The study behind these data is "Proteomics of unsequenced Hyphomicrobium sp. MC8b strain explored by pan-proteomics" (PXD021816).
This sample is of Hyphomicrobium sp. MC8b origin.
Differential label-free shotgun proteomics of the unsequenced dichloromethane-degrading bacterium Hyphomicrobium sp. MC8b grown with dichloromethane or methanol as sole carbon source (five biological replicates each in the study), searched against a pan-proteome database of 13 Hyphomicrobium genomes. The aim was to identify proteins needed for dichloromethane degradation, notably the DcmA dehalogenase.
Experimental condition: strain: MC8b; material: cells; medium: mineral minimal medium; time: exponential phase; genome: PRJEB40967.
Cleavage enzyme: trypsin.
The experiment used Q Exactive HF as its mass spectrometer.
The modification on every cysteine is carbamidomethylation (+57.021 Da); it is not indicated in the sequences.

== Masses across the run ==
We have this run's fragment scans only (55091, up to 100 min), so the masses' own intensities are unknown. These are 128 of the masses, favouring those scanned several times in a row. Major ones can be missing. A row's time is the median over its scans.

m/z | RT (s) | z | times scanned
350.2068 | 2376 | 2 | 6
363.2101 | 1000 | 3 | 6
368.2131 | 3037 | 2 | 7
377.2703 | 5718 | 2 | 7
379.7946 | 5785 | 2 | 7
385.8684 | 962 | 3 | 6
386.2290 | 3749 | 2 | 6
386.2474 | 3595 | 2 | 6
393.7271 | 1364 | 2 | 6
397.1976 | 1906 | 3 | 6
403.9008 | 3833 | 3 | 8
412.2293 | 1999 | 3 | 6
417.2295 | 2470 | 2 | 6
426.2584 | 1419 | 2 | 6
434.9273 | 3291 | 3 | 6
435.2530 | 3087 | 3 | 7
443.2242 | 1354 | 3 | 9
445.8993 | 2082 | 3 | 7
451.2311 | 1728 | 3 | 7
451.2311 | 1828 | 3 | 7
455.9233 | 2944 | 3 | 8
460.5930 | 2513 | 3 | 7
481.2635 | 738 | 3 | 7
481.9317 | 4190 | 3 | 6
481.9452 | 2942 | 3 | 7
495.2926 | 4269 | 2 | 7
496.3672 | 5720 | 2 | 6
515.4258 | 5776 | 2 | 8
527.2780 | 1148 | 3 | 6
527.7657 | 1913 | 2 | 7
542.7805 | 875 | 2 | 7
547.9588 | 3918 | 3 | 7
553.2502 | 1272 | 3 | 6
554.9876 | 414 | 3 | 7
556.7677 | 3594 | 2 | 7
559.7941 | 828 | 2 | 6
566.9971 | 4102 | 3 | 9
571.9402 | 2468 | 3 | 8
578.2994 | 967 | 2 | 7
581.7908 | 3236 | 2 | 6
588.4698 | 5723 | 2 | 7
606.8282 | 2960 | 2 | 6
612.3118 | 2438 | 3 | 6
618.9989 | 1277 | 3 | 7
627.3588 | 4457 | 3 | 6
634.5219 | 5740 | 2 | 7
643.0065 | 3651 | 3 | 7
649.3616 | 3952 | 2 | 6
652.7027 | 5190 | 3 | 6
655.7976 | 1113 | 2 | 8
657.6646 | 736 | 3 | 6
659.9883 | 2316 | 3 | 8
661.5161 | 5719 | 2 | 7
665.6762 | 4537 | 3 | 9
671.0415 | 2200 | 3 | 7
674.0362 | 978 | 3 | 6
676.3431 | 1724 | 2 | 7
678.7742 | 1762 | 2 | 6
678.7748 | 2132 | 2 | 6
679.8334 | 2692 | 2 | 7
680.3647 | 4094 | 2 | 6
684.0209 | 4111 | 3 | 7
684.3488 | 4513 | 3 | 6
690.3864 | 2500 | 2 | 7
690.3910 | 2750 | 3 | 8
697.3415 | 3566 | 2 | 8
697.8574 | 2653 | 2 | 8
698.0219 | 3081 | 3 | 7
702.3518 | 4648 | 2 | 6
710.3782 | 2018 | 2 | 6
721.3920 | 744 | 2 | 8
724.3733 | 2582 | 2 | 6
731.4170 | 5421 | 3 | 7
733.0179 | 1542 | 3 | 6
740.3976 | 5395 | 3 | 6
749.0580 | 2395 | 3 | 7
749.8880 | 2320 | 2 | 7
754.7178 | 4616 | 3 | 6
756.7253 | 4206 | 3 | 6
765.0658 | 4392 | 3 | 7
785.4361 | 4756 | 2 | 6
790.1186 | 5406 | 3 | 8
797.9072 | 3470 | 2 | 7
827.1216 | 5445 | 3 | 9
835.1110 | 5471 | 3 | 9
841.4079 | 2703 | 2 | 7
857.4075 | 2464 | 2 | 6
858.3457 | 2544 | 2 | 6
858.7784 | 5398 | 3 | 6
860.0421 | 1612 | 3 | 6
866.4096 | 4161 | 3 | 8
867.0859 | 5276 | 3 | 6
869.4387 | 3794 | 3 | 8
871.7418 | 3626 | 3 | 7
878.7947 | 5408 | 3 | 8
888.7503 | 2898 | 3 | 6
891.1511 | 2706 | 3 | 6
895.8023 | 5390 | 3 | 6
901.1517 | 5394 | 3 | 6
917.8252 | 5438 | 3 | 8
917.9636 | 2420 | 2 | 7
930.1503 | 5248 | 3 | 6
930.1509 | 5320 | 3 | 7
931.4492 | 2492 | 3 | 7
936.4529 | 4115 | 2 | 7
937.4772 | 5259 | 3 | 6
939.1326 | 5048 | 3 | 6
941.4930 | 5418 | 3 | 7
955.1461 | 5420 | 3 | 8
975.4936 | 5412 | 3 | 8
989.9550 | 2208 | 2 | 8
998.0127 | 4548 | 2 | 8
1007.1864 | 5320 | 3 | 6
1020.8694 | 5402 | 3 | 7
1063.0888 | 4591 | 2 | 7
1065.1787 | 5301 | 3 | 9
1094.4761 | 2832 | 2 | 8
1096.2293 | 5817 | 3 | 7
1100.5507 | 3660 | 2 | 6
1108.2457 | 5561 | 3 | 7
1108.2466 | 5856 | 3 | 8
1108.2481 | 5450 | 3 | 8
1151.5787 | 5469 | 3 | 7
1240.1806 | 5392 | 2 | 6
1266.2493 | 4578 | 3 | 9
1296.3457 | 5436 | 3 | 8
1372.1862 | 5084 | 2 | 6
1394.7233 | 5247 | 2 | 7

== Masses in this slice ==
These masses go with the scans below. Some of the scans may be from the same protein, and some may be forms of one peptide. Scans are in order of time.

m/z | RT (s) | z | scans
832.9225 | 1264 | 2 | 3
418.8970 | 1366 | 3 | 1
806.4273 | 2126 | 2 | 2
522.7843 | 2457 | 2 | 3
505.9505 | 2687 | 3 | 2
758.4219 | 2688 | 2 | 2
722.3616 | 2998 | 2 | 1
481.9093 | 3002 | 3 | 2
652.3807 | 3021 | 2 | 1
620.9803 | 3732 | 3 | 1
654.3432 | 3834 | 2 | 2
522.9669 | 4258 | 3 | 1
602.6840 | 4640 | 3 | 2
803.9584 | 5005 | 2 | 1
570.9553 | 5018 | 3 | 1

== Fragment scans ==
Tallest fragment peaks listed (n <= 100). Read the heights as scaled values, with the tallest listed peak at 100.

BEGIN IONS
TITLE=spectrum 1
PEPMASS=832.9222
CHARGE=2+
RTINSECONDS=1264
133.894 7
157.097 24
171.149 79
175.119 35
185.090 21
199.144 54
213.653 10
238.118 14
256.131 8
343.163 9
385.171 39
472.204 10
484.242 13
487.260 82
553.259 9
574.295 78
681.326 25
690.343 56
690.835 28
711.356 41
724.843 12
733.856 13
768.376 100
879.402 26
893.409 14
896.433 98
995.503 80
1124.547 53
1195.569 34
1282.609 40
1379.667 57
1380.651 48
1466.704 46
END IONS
Peak identities: 175.119 is y1+ | 487.260 is y4+ | 574.295 is y5+ | 711.356 is y6+ | 768.376 is y7+ | 896.433 is y8+ | 995.503 is y9+ | 1124.547 is y10+ | 1282.609 is y12+ | 1379.667 is y13+ | 690.343 is y13++ | 1466.704 is y14+ | 733.856 is y14++ | 199.144 is b2+ | 879.402 is y8-NH3+ | 681.326 is y13-H2O++ | 724.843 is y14-H2O++ | 171.149 is a2+ | 157.097 is int. SP-CO | 185.090 is int. SP | 238.118 is int. PSA-H2O | 256.131 is int. PSA | 343.163 is int. SPSA | 385.171 is int. PSAE | 484.242 is int. PSAEV
Candidates, best first:
  VVSPSAEVQGHSPSQR | confident, 99%

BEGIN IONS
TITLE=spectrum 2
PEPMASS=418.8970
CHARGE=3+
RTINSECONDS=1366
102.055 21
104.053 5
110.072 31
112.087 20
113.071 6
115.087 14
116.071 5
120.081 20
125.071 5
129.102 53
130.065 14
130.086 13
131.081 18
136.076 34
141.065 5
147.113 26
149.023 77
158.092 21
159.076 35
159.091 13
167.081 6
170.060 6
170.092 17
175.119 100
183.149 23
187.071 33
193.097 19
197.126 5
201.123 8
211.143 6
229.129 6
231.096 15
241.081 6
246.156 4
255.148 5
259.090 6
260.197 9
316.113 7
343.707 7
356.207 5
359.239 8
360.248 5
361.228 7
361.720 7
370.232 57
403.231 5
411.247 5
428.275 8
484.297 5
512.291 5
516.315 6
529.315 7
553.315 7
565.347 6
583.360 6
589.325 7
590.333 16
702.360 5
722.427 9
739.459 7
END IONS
Peak identities: 175.119 is y1+ | 428.275 is y3+ | 529.315 is y4+ | 739.459 is y6+ | 370.232 is y6++ | 484.297 is y8++ | 159.076 is b2+ | 158.092 is y1-NH3+ | 411.247 is y3-NH3+ | 512.291 is y4-NH3+ | 722.427 is y6-NH3+ | 361.228 is y6-H2O++ | 361.720 is y6-NH3++ | 141.065 is b2-H2O+ | 131.081 is a2+ | 316.113 is int. GEE | 565.347 is int. PITPR | 102.055 is imm E | 112.087 is imm R-NH3
Candidates, best first:
  TGEEVPITPRR | likely, 75%

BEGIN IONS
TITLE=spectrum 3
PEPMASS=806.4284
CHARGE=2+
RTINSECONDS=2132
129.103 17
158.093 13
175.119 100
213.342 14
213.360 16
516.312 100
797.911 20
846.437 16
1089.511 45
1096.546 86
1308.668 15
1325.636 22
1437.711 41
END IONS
Peak identities: 175.119 is y1+ | 516.312 is y4+ | 846.437 is y7+ | 1089.511 is y9+ | 1096.546 is b10+ | 1308.668 is b12+ | 1437.711 is b13+ | 158.093 is y1-NH3+ | 1325.636 is y11-NH3+ | 129.103 is a2+ | 797.911 is prec-NH3++
Candidates, best first:
  VGLPRNESQDLVER | probable, 90%

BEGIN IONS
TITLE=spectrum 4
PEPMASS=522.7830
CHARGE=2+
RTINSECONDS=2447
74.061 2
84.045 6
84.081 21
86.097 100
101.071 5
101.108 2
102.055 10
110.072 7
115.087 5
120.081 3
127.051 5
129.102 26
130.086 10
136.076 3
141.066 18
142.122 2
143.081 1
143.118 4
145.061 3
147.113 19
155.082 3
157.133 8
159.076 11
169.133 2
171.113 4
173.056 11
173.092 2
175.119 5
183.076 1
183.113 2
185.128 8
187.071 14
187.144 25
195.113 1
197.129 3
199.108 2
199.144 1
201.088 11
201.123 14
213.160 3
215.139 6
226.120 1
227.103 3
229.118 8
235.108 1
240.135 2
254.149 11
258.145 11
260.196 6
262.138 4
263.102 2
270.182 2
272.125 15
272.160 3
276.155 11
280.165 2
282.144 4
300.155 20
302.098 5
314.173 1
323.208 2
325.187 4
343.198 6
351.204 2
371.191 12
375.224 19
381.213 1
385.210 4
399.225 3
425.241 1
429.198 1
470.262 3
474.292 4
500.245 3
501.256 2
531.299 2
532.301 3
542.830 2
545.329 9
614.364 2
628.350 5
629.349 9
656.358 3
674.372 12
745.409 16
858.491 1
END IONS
Peak identities: 147.113 is y1+ | 276.155 is y2+ | 375.224 is y3+ | 474.292 is y4+ | 545.329 is y5+ | 674.372 is y6+ | 745.409 is y7+ | 858.491 is y8+ | 187.071 is b2+ | 300.155 is b3+ | 371.191 is b4+ | 129.102 is y1-H2O+ | 130.086 is y1-NH3+ | 258.145 is y2-H2O+ | 656.358 is y6-H2O+ | 282.144 is b3-H2O+ | 159.076 is a2+ | 272.160 is a3+ | 343.198 is a4+ | 143.118 is int. AV-CO | 157.133 is int. LA-CO | 171.113 is int. AV | 173.092 is int. AE-CO | 183.076 is int. AE-H2O | 185.128 is int. LA | 199.144 is int. VV | 201.088 is int. AE | 201.123 is int. DL-CO | 229.118 is int. DL | 270.182 is int. AVV | 272.125 is int. AEA | 314.173 is int. LAE | 385.210 is int. LAEA | 399.225 is int. EAVV | 429.198 is int. DLAE | 84.045 is imm E-H2O | 84.081 is imm K-NH3 | 86.097 is imm L/I | 101.108 is imm K | 102.055 is imm E
Candidates, best first:
  ADLAEAVVEK | confident, 99%

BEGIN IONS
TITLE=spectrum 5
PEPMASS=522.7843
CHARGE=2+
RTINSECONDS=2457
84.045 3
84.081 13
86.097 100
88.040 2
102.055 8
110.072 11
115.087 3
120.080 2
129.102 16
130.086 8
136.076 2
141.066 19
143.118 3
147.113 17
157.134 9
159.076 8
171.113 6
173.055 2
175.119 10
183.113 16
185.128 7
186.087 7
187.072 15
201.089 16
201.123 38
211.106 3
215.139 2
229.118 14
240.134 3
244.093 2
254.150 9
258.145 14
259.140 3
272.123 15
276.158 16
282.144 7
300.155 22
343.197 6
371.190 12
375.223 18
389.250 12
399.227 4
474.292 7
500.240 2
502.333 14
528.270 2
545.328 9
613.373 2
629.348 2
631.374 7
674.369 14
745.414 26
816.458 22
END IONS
Same precursor as scan 4 and at about the same time. Recurring here: scan 4's b4+, y1+, y2+, y3+, y4+, y5+, y6+ and y7+.
Peak identities: 147.113 is y1+ | 276.158 is y2+ | 375.223 is y3+ | 474.292 is y4+ | 545.328 is y5+ | 674.369 is y6+ | 745.414 is y7+ | 187.072 is b2+ | 300.155 is b3+ | 371.190 is b4+ | 500.240 is b5+ | 129.102 is y1-H2O+ | 130.086 is y1-NH3+ | 258.145 is y2-H2O+ | 282.144 is b3-H2O+ | 159.076 is a2+ | 343.197 is a4+ | 143.118 is int. AV-CO | 157.134 is int. LA-CO | 171.113 is int. AV | 185.128 is int. LA | 201.089 is int. AE | 201.123 is int. DL-CO | 229.118 is int. DL | 272.123 is int. AEA | 399.227 is int. EAVV | 84.045 is imm E-H2O | 84.081 is imm K-NH3 | 86.097 is imm L/I | 88.040 is imm D | 102.055 is imm E
Candidates, best first:
  ADLAEAVVEK | confident, 99%

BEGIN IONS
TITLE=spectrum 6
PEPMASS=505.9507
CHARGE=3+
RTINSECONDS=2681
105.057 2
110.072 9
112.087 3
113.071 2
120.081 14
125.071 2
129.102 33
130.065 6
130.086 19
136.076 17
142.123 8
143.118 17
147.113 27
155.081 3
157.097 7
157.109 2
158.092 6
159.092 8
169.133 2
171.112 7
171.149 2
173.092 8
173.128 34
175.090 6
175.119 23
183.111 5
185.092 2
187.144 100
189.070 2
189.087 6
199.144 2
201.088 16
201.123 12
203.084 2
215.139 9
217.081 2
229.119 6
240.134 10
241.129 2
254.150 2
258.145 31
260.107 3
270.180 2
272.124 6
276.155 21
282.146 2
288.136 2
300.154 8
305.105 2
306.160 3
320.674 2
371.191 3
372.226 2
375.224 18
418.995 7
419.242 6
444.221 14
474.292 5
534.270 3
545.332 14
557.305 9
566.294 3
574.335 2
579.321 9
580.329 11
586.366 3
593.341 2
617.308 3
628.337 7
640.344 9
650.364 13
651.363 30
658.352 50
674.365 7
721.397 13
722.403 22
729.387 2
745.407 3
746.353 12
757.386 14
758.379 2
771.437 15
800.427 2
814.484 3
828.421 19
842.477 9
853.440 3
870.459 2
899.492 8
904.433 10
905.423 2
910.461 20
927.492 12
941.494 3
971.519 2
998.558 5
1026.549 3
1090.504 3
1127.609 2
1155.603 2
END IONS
Compared with scan 5, this peptide measures about 471.28 Da heavier. Recurring here: that scan's y1+, y2+, y3+, y4+, y5+, y6+ and y7+. Shifted by that mass: scan 5's b2+ to 658.352 (b6+ here), b3+ to 771.437 (b7+ here), b4+ to 842.477 (b8+ here), b5+ to 971.519 (b9+ here).
Peak identities: 147.113 is y1+ | 276.155 is y2+ | 375.224 is y3+ | 474.292 is y4+ | 545.332 is y5+ | 674.365 is y6+ | 745.407 is y7+ | 651.363 is y12++ | 215.139 is b2+ | 658.352 is b6+ | 771.437 is b7+ | 842.477 is b8+ | 971.519 is b9+ | 129.102 is y1-H2O+ | 130.086 is y1-NH3+ | 258.145 is y2-H2O+ | 130.065 is y2-NH3++ | 1026.549 is y10-H2O+ | 640.344 is b6-H2O+ | 320.674 is b6-H2O++ | 187.144 is a2+ | 814.484 is a8+ | 270.180 is int. AVV | 272.124 is int. AEA | 300.154 is int. ADL | 371.191 is int. ADLA | 444.221 is int. TRAD | 112.087 is imm R-NH3
Candidates, best first:
  TLTRADLAEAVVEK | confident, 99%

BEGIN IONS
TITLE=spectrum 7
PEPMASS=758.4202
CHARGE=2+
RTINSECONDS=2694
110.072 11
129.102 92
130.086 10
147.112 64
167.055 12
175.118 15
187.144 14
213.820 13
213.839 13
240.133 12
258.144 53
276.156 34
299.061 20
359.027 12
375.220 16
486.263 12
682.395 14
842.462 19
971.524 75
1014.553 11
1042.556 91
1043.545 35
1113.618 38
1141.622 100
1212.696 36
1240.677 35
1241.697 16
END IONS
Same neutral mass as scan 6, in a different charge state and at about the same time. The peaks in common include that scan's b8+, b9+, y1+, y2+ and y3+.
Peak identities: 147.112 is y1+ | 276.156 is y2+ | 375.220 is y3+ | 842.462 is b8+ | 971.524 is b9+ | 486.263 is b9++ | 1042.556 is b10+ | 1141.622 is b11+ | 1240.677 is b12+ | 129.102 is y1-H2O+ | 130.086 is y1-NH3+ | 258.144 is y2-H2O+ | 187.144 is a2+ | 1014.553 is a10+ | 1212.696 is a12+
Candidates, best first:
  TLTRADLAEAVVEK | probable, 90%

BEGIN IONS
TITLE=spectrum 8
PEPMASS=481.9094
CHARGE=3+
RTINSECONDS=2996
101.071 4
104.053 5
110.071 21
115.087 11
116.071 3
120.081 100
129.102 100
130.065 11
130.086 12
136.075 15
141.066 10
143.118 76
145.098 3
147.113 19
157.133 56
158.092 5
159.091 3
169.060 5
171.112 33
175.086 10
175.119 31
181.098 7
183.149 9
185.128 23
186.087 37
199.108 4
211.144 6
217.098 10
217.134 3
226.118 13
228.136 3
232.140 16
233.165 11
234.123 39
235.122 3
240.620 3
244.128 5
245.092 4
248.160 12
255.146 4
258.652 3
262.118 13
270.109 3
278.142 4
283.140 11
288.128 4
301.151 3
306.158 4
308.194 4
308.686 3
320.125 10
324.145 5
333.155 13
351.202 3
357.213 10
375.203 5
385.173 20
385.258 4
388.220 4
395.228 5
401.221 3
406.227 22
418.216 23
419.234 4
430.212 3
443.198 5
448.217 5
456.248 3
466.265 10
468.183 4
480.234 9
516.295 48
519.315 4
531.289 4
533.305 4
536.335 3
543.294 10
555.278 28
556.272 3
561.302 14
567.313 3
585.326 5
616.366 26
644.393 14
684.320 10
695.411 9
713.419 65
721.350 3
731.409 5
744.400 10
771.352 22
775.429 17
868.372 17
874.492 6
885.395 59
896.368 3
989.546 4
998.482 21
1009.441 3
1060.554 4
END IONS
Peak identities: 175.119 is y1+ | 232.140 is y2+ | 418.216 is y3+ | 555.278 is y4+ | 278.142 is y4++ | 684.320 is y5+ | 771.352 is y6+ | 885.395 is y7+ | 443.198 is y7++ | 998.482 is y8+ | 185.128 is b2+ | 158.092 is y1-NH3+ | 868.372 is y7-NH3+ | 157.133 is a2+ | 333.155 is int. ANF | 375.203 is int. NFI | 468.183 is int. NSEH | 110.071 is imm H | 120.081 is imm F | 159.091 is imm W
Candidates, best first:
  IANFINSEHWGR | confident, 99%

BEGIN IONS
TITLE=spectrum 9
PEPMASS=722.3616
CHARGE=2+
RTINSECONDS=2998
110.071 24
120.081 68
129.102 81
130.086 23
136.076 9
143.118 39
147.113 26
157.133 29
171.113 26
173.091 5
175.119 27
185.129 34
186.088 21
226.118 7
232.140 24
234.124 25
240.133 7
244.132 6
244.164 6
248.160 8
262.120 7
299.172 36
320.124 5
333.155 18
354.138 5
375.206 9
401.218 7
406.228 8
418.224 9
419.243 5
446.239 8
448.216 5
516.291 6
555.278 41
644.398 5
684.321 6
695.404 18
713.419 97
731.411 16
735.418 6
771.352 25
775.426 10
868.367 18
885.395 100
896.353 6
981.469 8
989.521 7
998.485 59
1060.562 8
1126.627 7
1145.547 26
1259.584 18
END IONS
The same neutral mass as scan 8, in a different charge state and at about the same time. The peaks in common include that scan's y1+, y2+, y3+, y4+, y5+, y6+, y7+ and y8+.
Peak identities: 175.119 is y1+ | 232.140 is y2+ | 418.224 is y3+ | 555.278 is y4+ | 684.321 is y5+ | 771.352 is y6+ | 885.395 is y7+ | 998.485 is y8+ | 1145.547 is y9+ | 1259.584 is y10+ | 185.129 is b2+ | 299.172 is b3+ | 446.239 is b4+ | 868.367 is y7-NH3+ | 157.133 is a2+ | 186.088 is int. AN | 234.124 is int. NF-CO | 262.120 is int. NF | 333.155 is int. ANF | 354.138 is int. SEH | 110.071 is imm H | 120.081 is imm F
Candidates, best first:
  IANFINSEHWGR | confident, 99%

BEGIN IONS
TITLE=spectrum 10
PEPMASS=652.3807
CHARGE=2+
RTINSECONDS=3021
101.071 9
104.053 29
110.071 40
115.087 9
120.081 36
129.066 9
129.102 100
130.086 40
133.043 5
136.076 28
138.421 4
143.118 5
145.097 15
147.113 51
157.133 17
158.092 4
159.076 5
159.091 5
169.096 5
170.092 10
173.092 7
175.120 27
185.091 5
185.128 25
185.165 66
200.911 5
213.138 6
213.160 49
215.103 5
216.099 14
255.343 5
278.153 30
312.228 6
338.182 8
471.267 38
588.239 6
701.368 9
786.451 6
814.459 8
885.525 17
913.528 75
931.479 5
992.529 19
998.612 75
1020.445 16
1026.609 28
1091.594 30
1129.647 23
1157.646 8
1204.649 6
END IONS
Peak identities: 147.113 is y1+ | 278.153 is y2+ | 992.529 is y8+ | 1091.594 is y9+ | 213.160 is b2+ | 312.228 is b3+ | 913.528 is b8+ | 1026.609 is b9+ | 1157.646 is b10+ | 129.102 is y1-H2O+ | 130.086 is y1-NH3+ | 185.165 is a2+ | 885.525 is a8+ | 998.612 is a9+ | 1129.647 is a10+ | 185.091 is int. PS | 104.053 is imm M | 120.081 is imm F
Candidates, best first:
  VLVFRPSNIMK | confident, 98%

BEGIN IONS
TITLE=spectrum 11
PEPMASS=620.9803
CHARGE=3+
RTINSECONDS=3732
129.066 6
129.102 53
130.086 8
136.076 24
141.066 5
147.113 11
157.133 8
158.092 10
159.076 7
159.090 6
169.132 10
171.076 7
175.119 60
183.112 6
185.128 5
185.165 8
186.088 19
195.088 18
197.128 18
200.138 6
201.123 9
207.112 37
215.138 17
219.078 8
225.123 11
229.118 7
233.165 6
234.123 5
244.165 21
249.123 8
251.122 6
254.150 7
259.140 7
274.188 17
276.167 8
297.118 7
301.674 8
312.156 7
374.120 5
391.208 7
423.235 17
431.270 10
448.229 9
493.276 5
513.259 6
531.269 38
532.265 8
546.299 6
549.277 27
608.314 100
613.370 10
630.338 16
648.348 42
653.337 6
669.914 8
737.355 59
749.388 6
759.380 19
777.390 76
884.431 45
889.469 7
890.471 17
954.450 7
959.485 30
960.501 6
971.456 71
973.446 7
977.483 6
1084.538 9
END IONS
Peak identities: 175.119 is y1+ | 276.167 is y2+ | 423.235 is y3+ | 608.314 is y5+ | 737.355 is y6+ | 884.431 is y7+ | 971.456 is y8+ | 1084.538 is y9+ | 195.088 is b2+ | 391.208 is b4+ | 448.229 is b5+ | 549.277 is b6+ | 648.348 is b7+ | 777.390 is b8+ | 890.471 is b9+ | 158.092 is y1-NH3+ | 259.140 is y2-NH3+ | 531.269 is b6-H2O+ | 630.338 is b7-H2O+ | 759.380 is b8-H2O+ | 959.485 is b10-H2O+ | 749.388 is a8+ | 141.066 is int. GT-H2O | 159.076 is int. GT | 169.132 is int. PV-CO | 183.112 is int. TV-H2O | 186.088 is int. GQ | 197.128 is int. PV | 201.123 is int. TV | 229.118 is int. VE | 249.123 is int. FT | 254.150 is int. GPV
Candidates, best first:
  HGPVGTVELSFEGQFTR | confident, 99%

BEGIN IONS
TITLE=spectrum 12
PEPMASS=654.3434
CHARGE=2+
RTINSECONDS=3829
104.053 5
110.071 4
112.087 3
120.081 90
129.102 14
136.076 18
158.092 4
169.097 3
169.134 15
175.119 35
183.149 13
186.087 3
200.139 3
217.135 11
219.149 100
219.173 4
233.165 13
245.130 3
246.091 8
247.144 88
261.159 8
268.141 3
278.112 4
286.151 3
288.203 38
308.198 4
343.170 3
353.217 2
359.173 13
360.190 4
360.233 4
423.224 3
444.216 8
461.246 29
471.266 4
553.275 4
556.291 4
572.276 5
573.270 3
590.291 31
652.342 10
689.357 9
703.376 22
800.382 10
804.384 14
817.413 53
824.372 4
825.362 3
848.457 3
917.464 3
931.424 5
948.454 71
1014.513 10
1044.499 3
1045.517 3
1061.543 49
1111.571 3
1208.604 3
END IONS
Peak identities: none
Candidates, best first: no reliable match
A peptide near this m/z would explain some peaks: VKGGYFPVPPIDSAQDIR (3+), giving 175.119 is y1+ | 288.203 is y2+ | 652.342 is b6+ | 689.357 is y6+ | 804.384 is y7+ | 917.464 is y8+ | 1111.571 is y10+

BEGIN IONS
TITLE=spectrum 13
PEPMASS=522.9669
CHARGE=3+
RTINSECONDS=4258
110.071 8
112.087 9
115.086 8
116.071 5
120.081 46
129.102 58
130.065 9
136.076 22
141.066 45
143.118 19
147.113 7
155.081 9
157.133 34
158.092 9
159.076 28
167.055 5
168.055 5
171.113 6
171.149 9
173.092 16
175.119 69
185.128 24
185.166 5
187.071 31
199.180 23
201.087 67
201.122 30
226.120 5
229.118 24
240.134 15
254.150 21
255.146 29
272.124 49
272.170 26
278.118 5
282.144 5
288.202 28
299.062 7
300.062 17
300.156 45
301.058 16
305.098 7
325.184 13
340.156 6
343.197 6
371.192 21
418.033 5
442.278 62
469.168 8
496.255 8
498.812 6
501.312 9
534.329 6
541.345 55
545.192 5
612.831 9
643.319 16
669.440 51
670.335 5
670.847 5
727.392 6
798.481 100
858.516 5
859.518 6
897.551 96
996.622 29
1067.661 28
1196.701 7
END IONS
Relative to scan 5, this peptide measures about 522.32 Da heavier. The peaks in common include that scan's b2+, b3+ and b4+. Moved by the same mass: scan 5's y1+ to 669.440 (y6+ here), y2+ to 798.481 (y7+ here), y3+ to 897.551 (y8+ here), y4+ to 996.622 (y9+ here), y5+ to 1067.661 (y10+ here).
Peak identities: 175.119 is y1+ | 272.170 is y2+ | 442.278 is y4+ | 541.345 is y5+ | 669.440 is y6+ | 798.481 is y7+ | 897.551 is y8+ | 996.622 is y9+ | 498.812 is y9++ | 1067.661 is y10+ | 534.329 is y10++ | 1196.701 is y11+ | 187.071 is b2+ | 300.156 is b3+ | 371.192 is b4+ | 670.335 is b7+ | 158.092 is y1-NH3+ | 255.146 is y2-NH3+ | 282.144 is b3-H2O+ | 159.076 is a2+ | 343.197 is a4+ | 143.118 is int. AV-CO | 157.133 is int. LA-CO | 171.113 is int. AV | 173.092 is int. AE-CO | 185.128 is int. LA | 201.087 is int. AE | 201.122 is int. DL-CO | 229.118 is int. DL | 272.124 is int. AEA | 112.087 is imm R-NH3
Candidates, best first:
  ADLAEAVVEKVGLPR | confident, 99%

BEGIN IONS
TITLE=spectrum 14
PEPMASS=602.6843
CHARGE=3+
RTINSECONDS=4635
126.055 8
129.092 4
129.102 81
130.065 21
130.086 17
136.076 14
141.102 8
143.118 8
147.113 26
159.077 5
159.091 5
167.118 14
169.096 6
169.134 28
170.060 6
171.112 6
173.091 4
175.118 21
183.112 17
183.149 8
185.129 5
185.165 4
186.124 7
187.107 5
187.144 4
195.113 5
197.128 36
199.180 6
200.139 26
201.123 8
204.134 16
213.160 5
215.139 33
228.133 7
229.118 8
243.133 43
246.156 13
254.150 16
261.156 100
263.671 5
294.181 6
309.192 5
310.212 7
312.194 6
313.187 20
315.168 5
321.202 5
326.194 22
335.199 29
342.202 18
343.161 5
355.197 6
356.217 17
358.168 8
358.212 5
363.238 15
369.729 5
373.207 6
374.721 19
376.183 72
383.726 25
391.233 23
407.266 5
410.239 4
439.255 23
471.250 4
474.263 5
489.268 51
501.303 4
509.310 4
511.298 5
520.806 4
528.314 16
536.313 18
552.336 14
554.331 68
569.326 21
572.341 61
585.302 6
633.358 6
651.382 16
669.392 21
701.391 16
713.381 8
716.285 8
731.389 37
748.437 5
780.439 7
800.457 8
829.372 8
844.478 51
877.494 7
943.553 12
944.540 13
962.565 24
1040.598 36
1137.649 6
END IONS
Peak identities: 147.113 is y1+ | 204.134 is y2+ | 261.156 is y3+ | 376.183 is y4+ | 489.268 is y5+ | 943.553 is y9+ | 1040.598 is y10+ | 520.806 is y10++ | 1137.649 is y11+ | 569.326 is y11++ | 200.139 is b2+ | 358.212 is b4+ | 572.341 is b6+ | 669.392 is b7+ | 335.199 is b7++ | 383.726 is b8++ | 129.102 is y1-H2O+ | 130.086 is y1-NH3+ | 186.124 is y2-H2O+ | 187.107 is y2-NH3+ | 358.168 is y4-H2O+ | 471.250 is y5-H2O+ | 183.112 is b2-NH3+ | 554.331 is b6-H2O+ | 651.382 is b7-H2O+ | 326.194 is b7-H2O++ | 748.437 is b8-H2O+ | 374.721 is b8-H2O++ | 159.077 is int. GT | 167.118 is int. PP-CO | 185.165 is int. VI-CO | 187.144 is int. TL-CO | 195.113 is int. PP | 197.128 is int. TL-H2O | 201.123 is int. EV-CO | 213.160 is int. VI | 215.139 is int. TL | 229.118 is int. EV | 243.133 is int. LE | 294.181 is int. LTP-H2O | 312.194 is int. LTP | 342.202 is int. LEV | 343.161 is int. IDGG | 356.217 is int. LLE | 373.207 is int. GTLT | 552.336 is int. PLLEV
Candidates, best first:
  AKGTLTPPPLLEVIDGGK | confident, 99%

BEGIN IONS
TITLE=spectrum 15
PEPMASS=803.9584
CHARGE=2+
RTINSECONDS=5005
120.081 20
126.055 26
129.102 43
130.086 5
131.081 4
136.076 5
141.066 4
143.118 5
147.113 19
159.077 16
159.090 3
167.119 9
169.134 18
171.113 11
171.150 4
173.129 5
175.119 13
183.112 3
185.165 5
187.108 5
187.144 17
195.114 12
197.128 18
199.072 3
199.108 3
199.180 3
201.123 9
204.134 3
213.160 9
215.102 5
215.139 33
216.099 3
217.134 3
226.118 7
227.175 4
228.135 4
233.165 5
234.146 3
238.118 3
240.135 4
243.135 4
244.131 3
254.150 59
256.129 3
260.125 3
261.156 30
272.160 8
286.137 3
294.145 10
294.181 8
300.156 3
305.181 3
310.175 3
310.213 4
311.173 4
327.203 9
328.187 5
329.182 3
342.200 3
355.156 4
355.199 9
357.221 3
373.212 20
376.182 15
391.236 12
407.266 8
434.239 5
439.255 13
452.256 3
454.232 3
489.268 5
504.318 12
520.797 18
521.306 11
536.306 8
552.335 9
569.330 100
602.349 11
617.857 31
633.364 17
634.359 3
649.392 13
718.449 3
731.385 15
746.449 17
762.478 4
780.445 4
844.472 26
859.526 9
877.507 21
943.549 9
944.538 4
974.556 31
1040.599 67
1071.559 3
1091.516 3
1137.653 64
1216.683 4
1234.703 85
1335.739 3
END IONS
Compared with scan 14, the neutral mass is about 199.13 Da lighter. Recurring here: scan 14's y2+, y3+, y4+, y5+, y9+, y10+, y11+ and y11++. Shifted by that mass: scan 14's b4+ to 159.077 (b2+ here), b6+ to 373.212 (b4+ here).
Peak identities: 147.113 is y1+ | 204.134 is y2+ | 261.156 is y3+ | 376.182 is y4+ | 489.268 is y5+ | 943.549 is y9+ | 1040.599 is y10+ | 1137.653 is y11+ | 569.330 is y11++ | 1234.703 is y12+ | 617.857 is y12++ | 159.077 is b2+ | 272.160 is b3+ | 373.212 is b4+ | 129.102 is y1-H2O+ | 130.086 is y1-NH3+ | 187.108 is y2-NH3+ | 244.131 is y3-NH3+ | 141.066 is b2-H2O+ | 254.150 is b3-H2O+ | 355.199 is b4-H2O+ | 452.256 is b5-H2O+ | 131.081 is a2+ | 167.119 is int. PP-CO | 171.113 is int. TP-CO | 185.165 is int. VI-CO | 187.144 is int. TL-CO | 195.114 is int. PP | 197.128 is int. TL-H2O | 199.108 is int. TP | 199.180 is int. LL-CO | 213.160 is int. VI | 215.139 is int. TL | 227.175 is int. LL | 243.135 is int. LE | 328.187 is int. VID | 342.200 is int. LEV | 649.392 is int. PPLLEV
Candidates, best first:
  GTLTPPPLLEVIDGGK | confident, 99%

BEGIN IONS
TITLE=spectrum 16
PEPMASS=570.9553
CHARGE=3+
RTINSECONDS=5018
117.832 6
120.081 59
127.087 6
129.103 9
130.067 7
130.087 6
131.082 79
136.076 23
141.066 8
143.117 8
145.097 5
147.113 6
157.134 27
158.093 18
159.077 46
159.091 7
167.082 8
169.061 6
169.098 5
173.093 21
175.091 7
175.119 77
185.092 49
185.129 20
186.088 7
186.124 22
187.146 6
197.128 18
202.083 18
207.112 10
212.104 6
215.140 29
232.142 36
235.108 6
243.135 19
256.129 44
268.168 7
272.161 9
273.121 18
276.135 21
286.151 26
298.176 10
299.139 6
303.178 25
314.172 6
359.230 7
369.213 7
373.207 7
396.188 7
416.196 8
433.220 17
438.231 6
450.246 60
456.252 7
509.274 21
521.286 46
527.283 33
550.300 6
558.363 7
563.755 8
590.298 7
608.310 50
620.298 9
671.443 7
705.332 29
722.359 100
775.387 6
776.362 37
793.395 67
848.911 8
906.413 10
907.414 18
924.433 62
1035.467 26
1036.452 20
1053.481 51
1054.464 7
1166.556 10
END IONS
Peak identities: 175.119 is y1+ | 303.178 is y2+ | 450.246 is y3+ | 521.286 is y4+ | 608.310 is y5+ | 722.359 is y6+ | 793.395 is y7+ | 924.433 is y8+ | 1053.481 is y9+ | 1166.556 is y10+ | 159.077 is b2+ | 272.161 is b3+ | 373.207 is b4+ | 158.093 is y1-NH3+ | 286.151 is y2-NH3+ | 433.220 is y3-NH3+ | 705.332 is y6-NH3+ | 775.387 is y7-H2O+ | 776.362 is y7-NH3+ | 907.414 is y8-NH3+ | 1035.467 is y9-H2O+ | 1036.452 is y9-NH3+ | 141.066 is b2-H2O+ | 527.283 is b6-H2O+ | 131.082 is a2+ | 145.097 is int. TA-CO | 157.134 is int. AL-CO | 173.093 is int. TA | 185.129 is int. AL | 186.088 is int. AN | 187.146 is int. LT-CO | 197.128 is int. LT-H2O | 202.083 is int. NS | 215.140 is int. LT | 243.135 is int. IE | 273.121 is int. ANS | 276.135 is int. FQ | 314.172 is int. AIE | 120.081 is imm F
Candidates, best first:
  SALTTAIEMANSAFQR | confident, 99%

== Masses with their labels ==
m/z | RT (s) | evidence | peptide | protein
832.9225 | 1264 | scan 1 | VVSPSAEVQGHSPSQR | Iron-sulfur cluster carrier protein (A0A1I7NPZ0)
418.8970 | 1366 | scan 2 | TGEEVPITPRR (uncertain) | ihfA, if the peptide is right
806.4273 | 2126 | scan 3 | VGLPRNESQDLVER | ihfA
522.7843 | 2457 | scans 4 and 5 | ADLAEAVVEK | ihfA
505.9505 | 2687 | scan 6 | TLTRADLAEAVVEK | ihfA
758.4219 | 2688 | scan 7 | TLTRADLAEAVVEK | ihfA
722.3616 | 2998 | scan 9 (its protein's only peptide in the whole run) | IANFINSEHWGR | lgt (rests on one peptide)
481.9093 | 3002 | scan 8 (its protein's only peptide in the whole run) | IANFINSEHWGR | lgt (rests on one peptide)
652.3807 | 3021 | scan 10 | VLVFRPSNIMK | ihfA
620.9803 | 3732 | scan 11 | HGPVGTVELSFEGQFTR | a variant or close relative of Replicative DNA helicase (A0A1I7NWA2)
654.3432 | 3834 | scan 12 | unknown | -
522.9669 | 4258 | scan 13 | ADLAEAVVEKVGLPR | ihfA
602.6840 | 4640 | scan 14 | AKGTLTPPPLLEVIDGGK | Iron-sulfur cluster carrier protein (A0A1I7NPZ0)
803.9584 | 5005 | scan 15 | GTLTPPPLLEVIDGGK | Iron-sulfur cluster carrier protein (A0A1I7NPZ0)
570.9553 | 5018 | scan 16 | SALTTAIEMANSAFQR | a variant or close relative of Replicative DNA helicase (A0A1I7NWA2)

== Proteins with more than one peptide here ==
- Scans 1, 14 and 15: 3 peptides of Iron-sulfur cluster carrier protein (SAMN04488557_2739, A0A1I7NPZ0, Hyphomicrobium facile). These scans cover residues 401-418 and 439-454 of its 520 residues.
- Scans 3, 4, 5, 6, 7, 10 and 13: 5 peptides of Integration host factor subunit alpha (ihfA, A0A1I7NE67, Hyphomicrobium facile). These scans cover residues 5-32 and 81-91 of its 101 residues. Scan 2 may belong here too.
- Scans 11 and 16: 2 peptides of Replicative DNA helicase (SAMN04488557_3983, A0A1I7NWA2, Hyphomicrobium facile) or of its close relatives.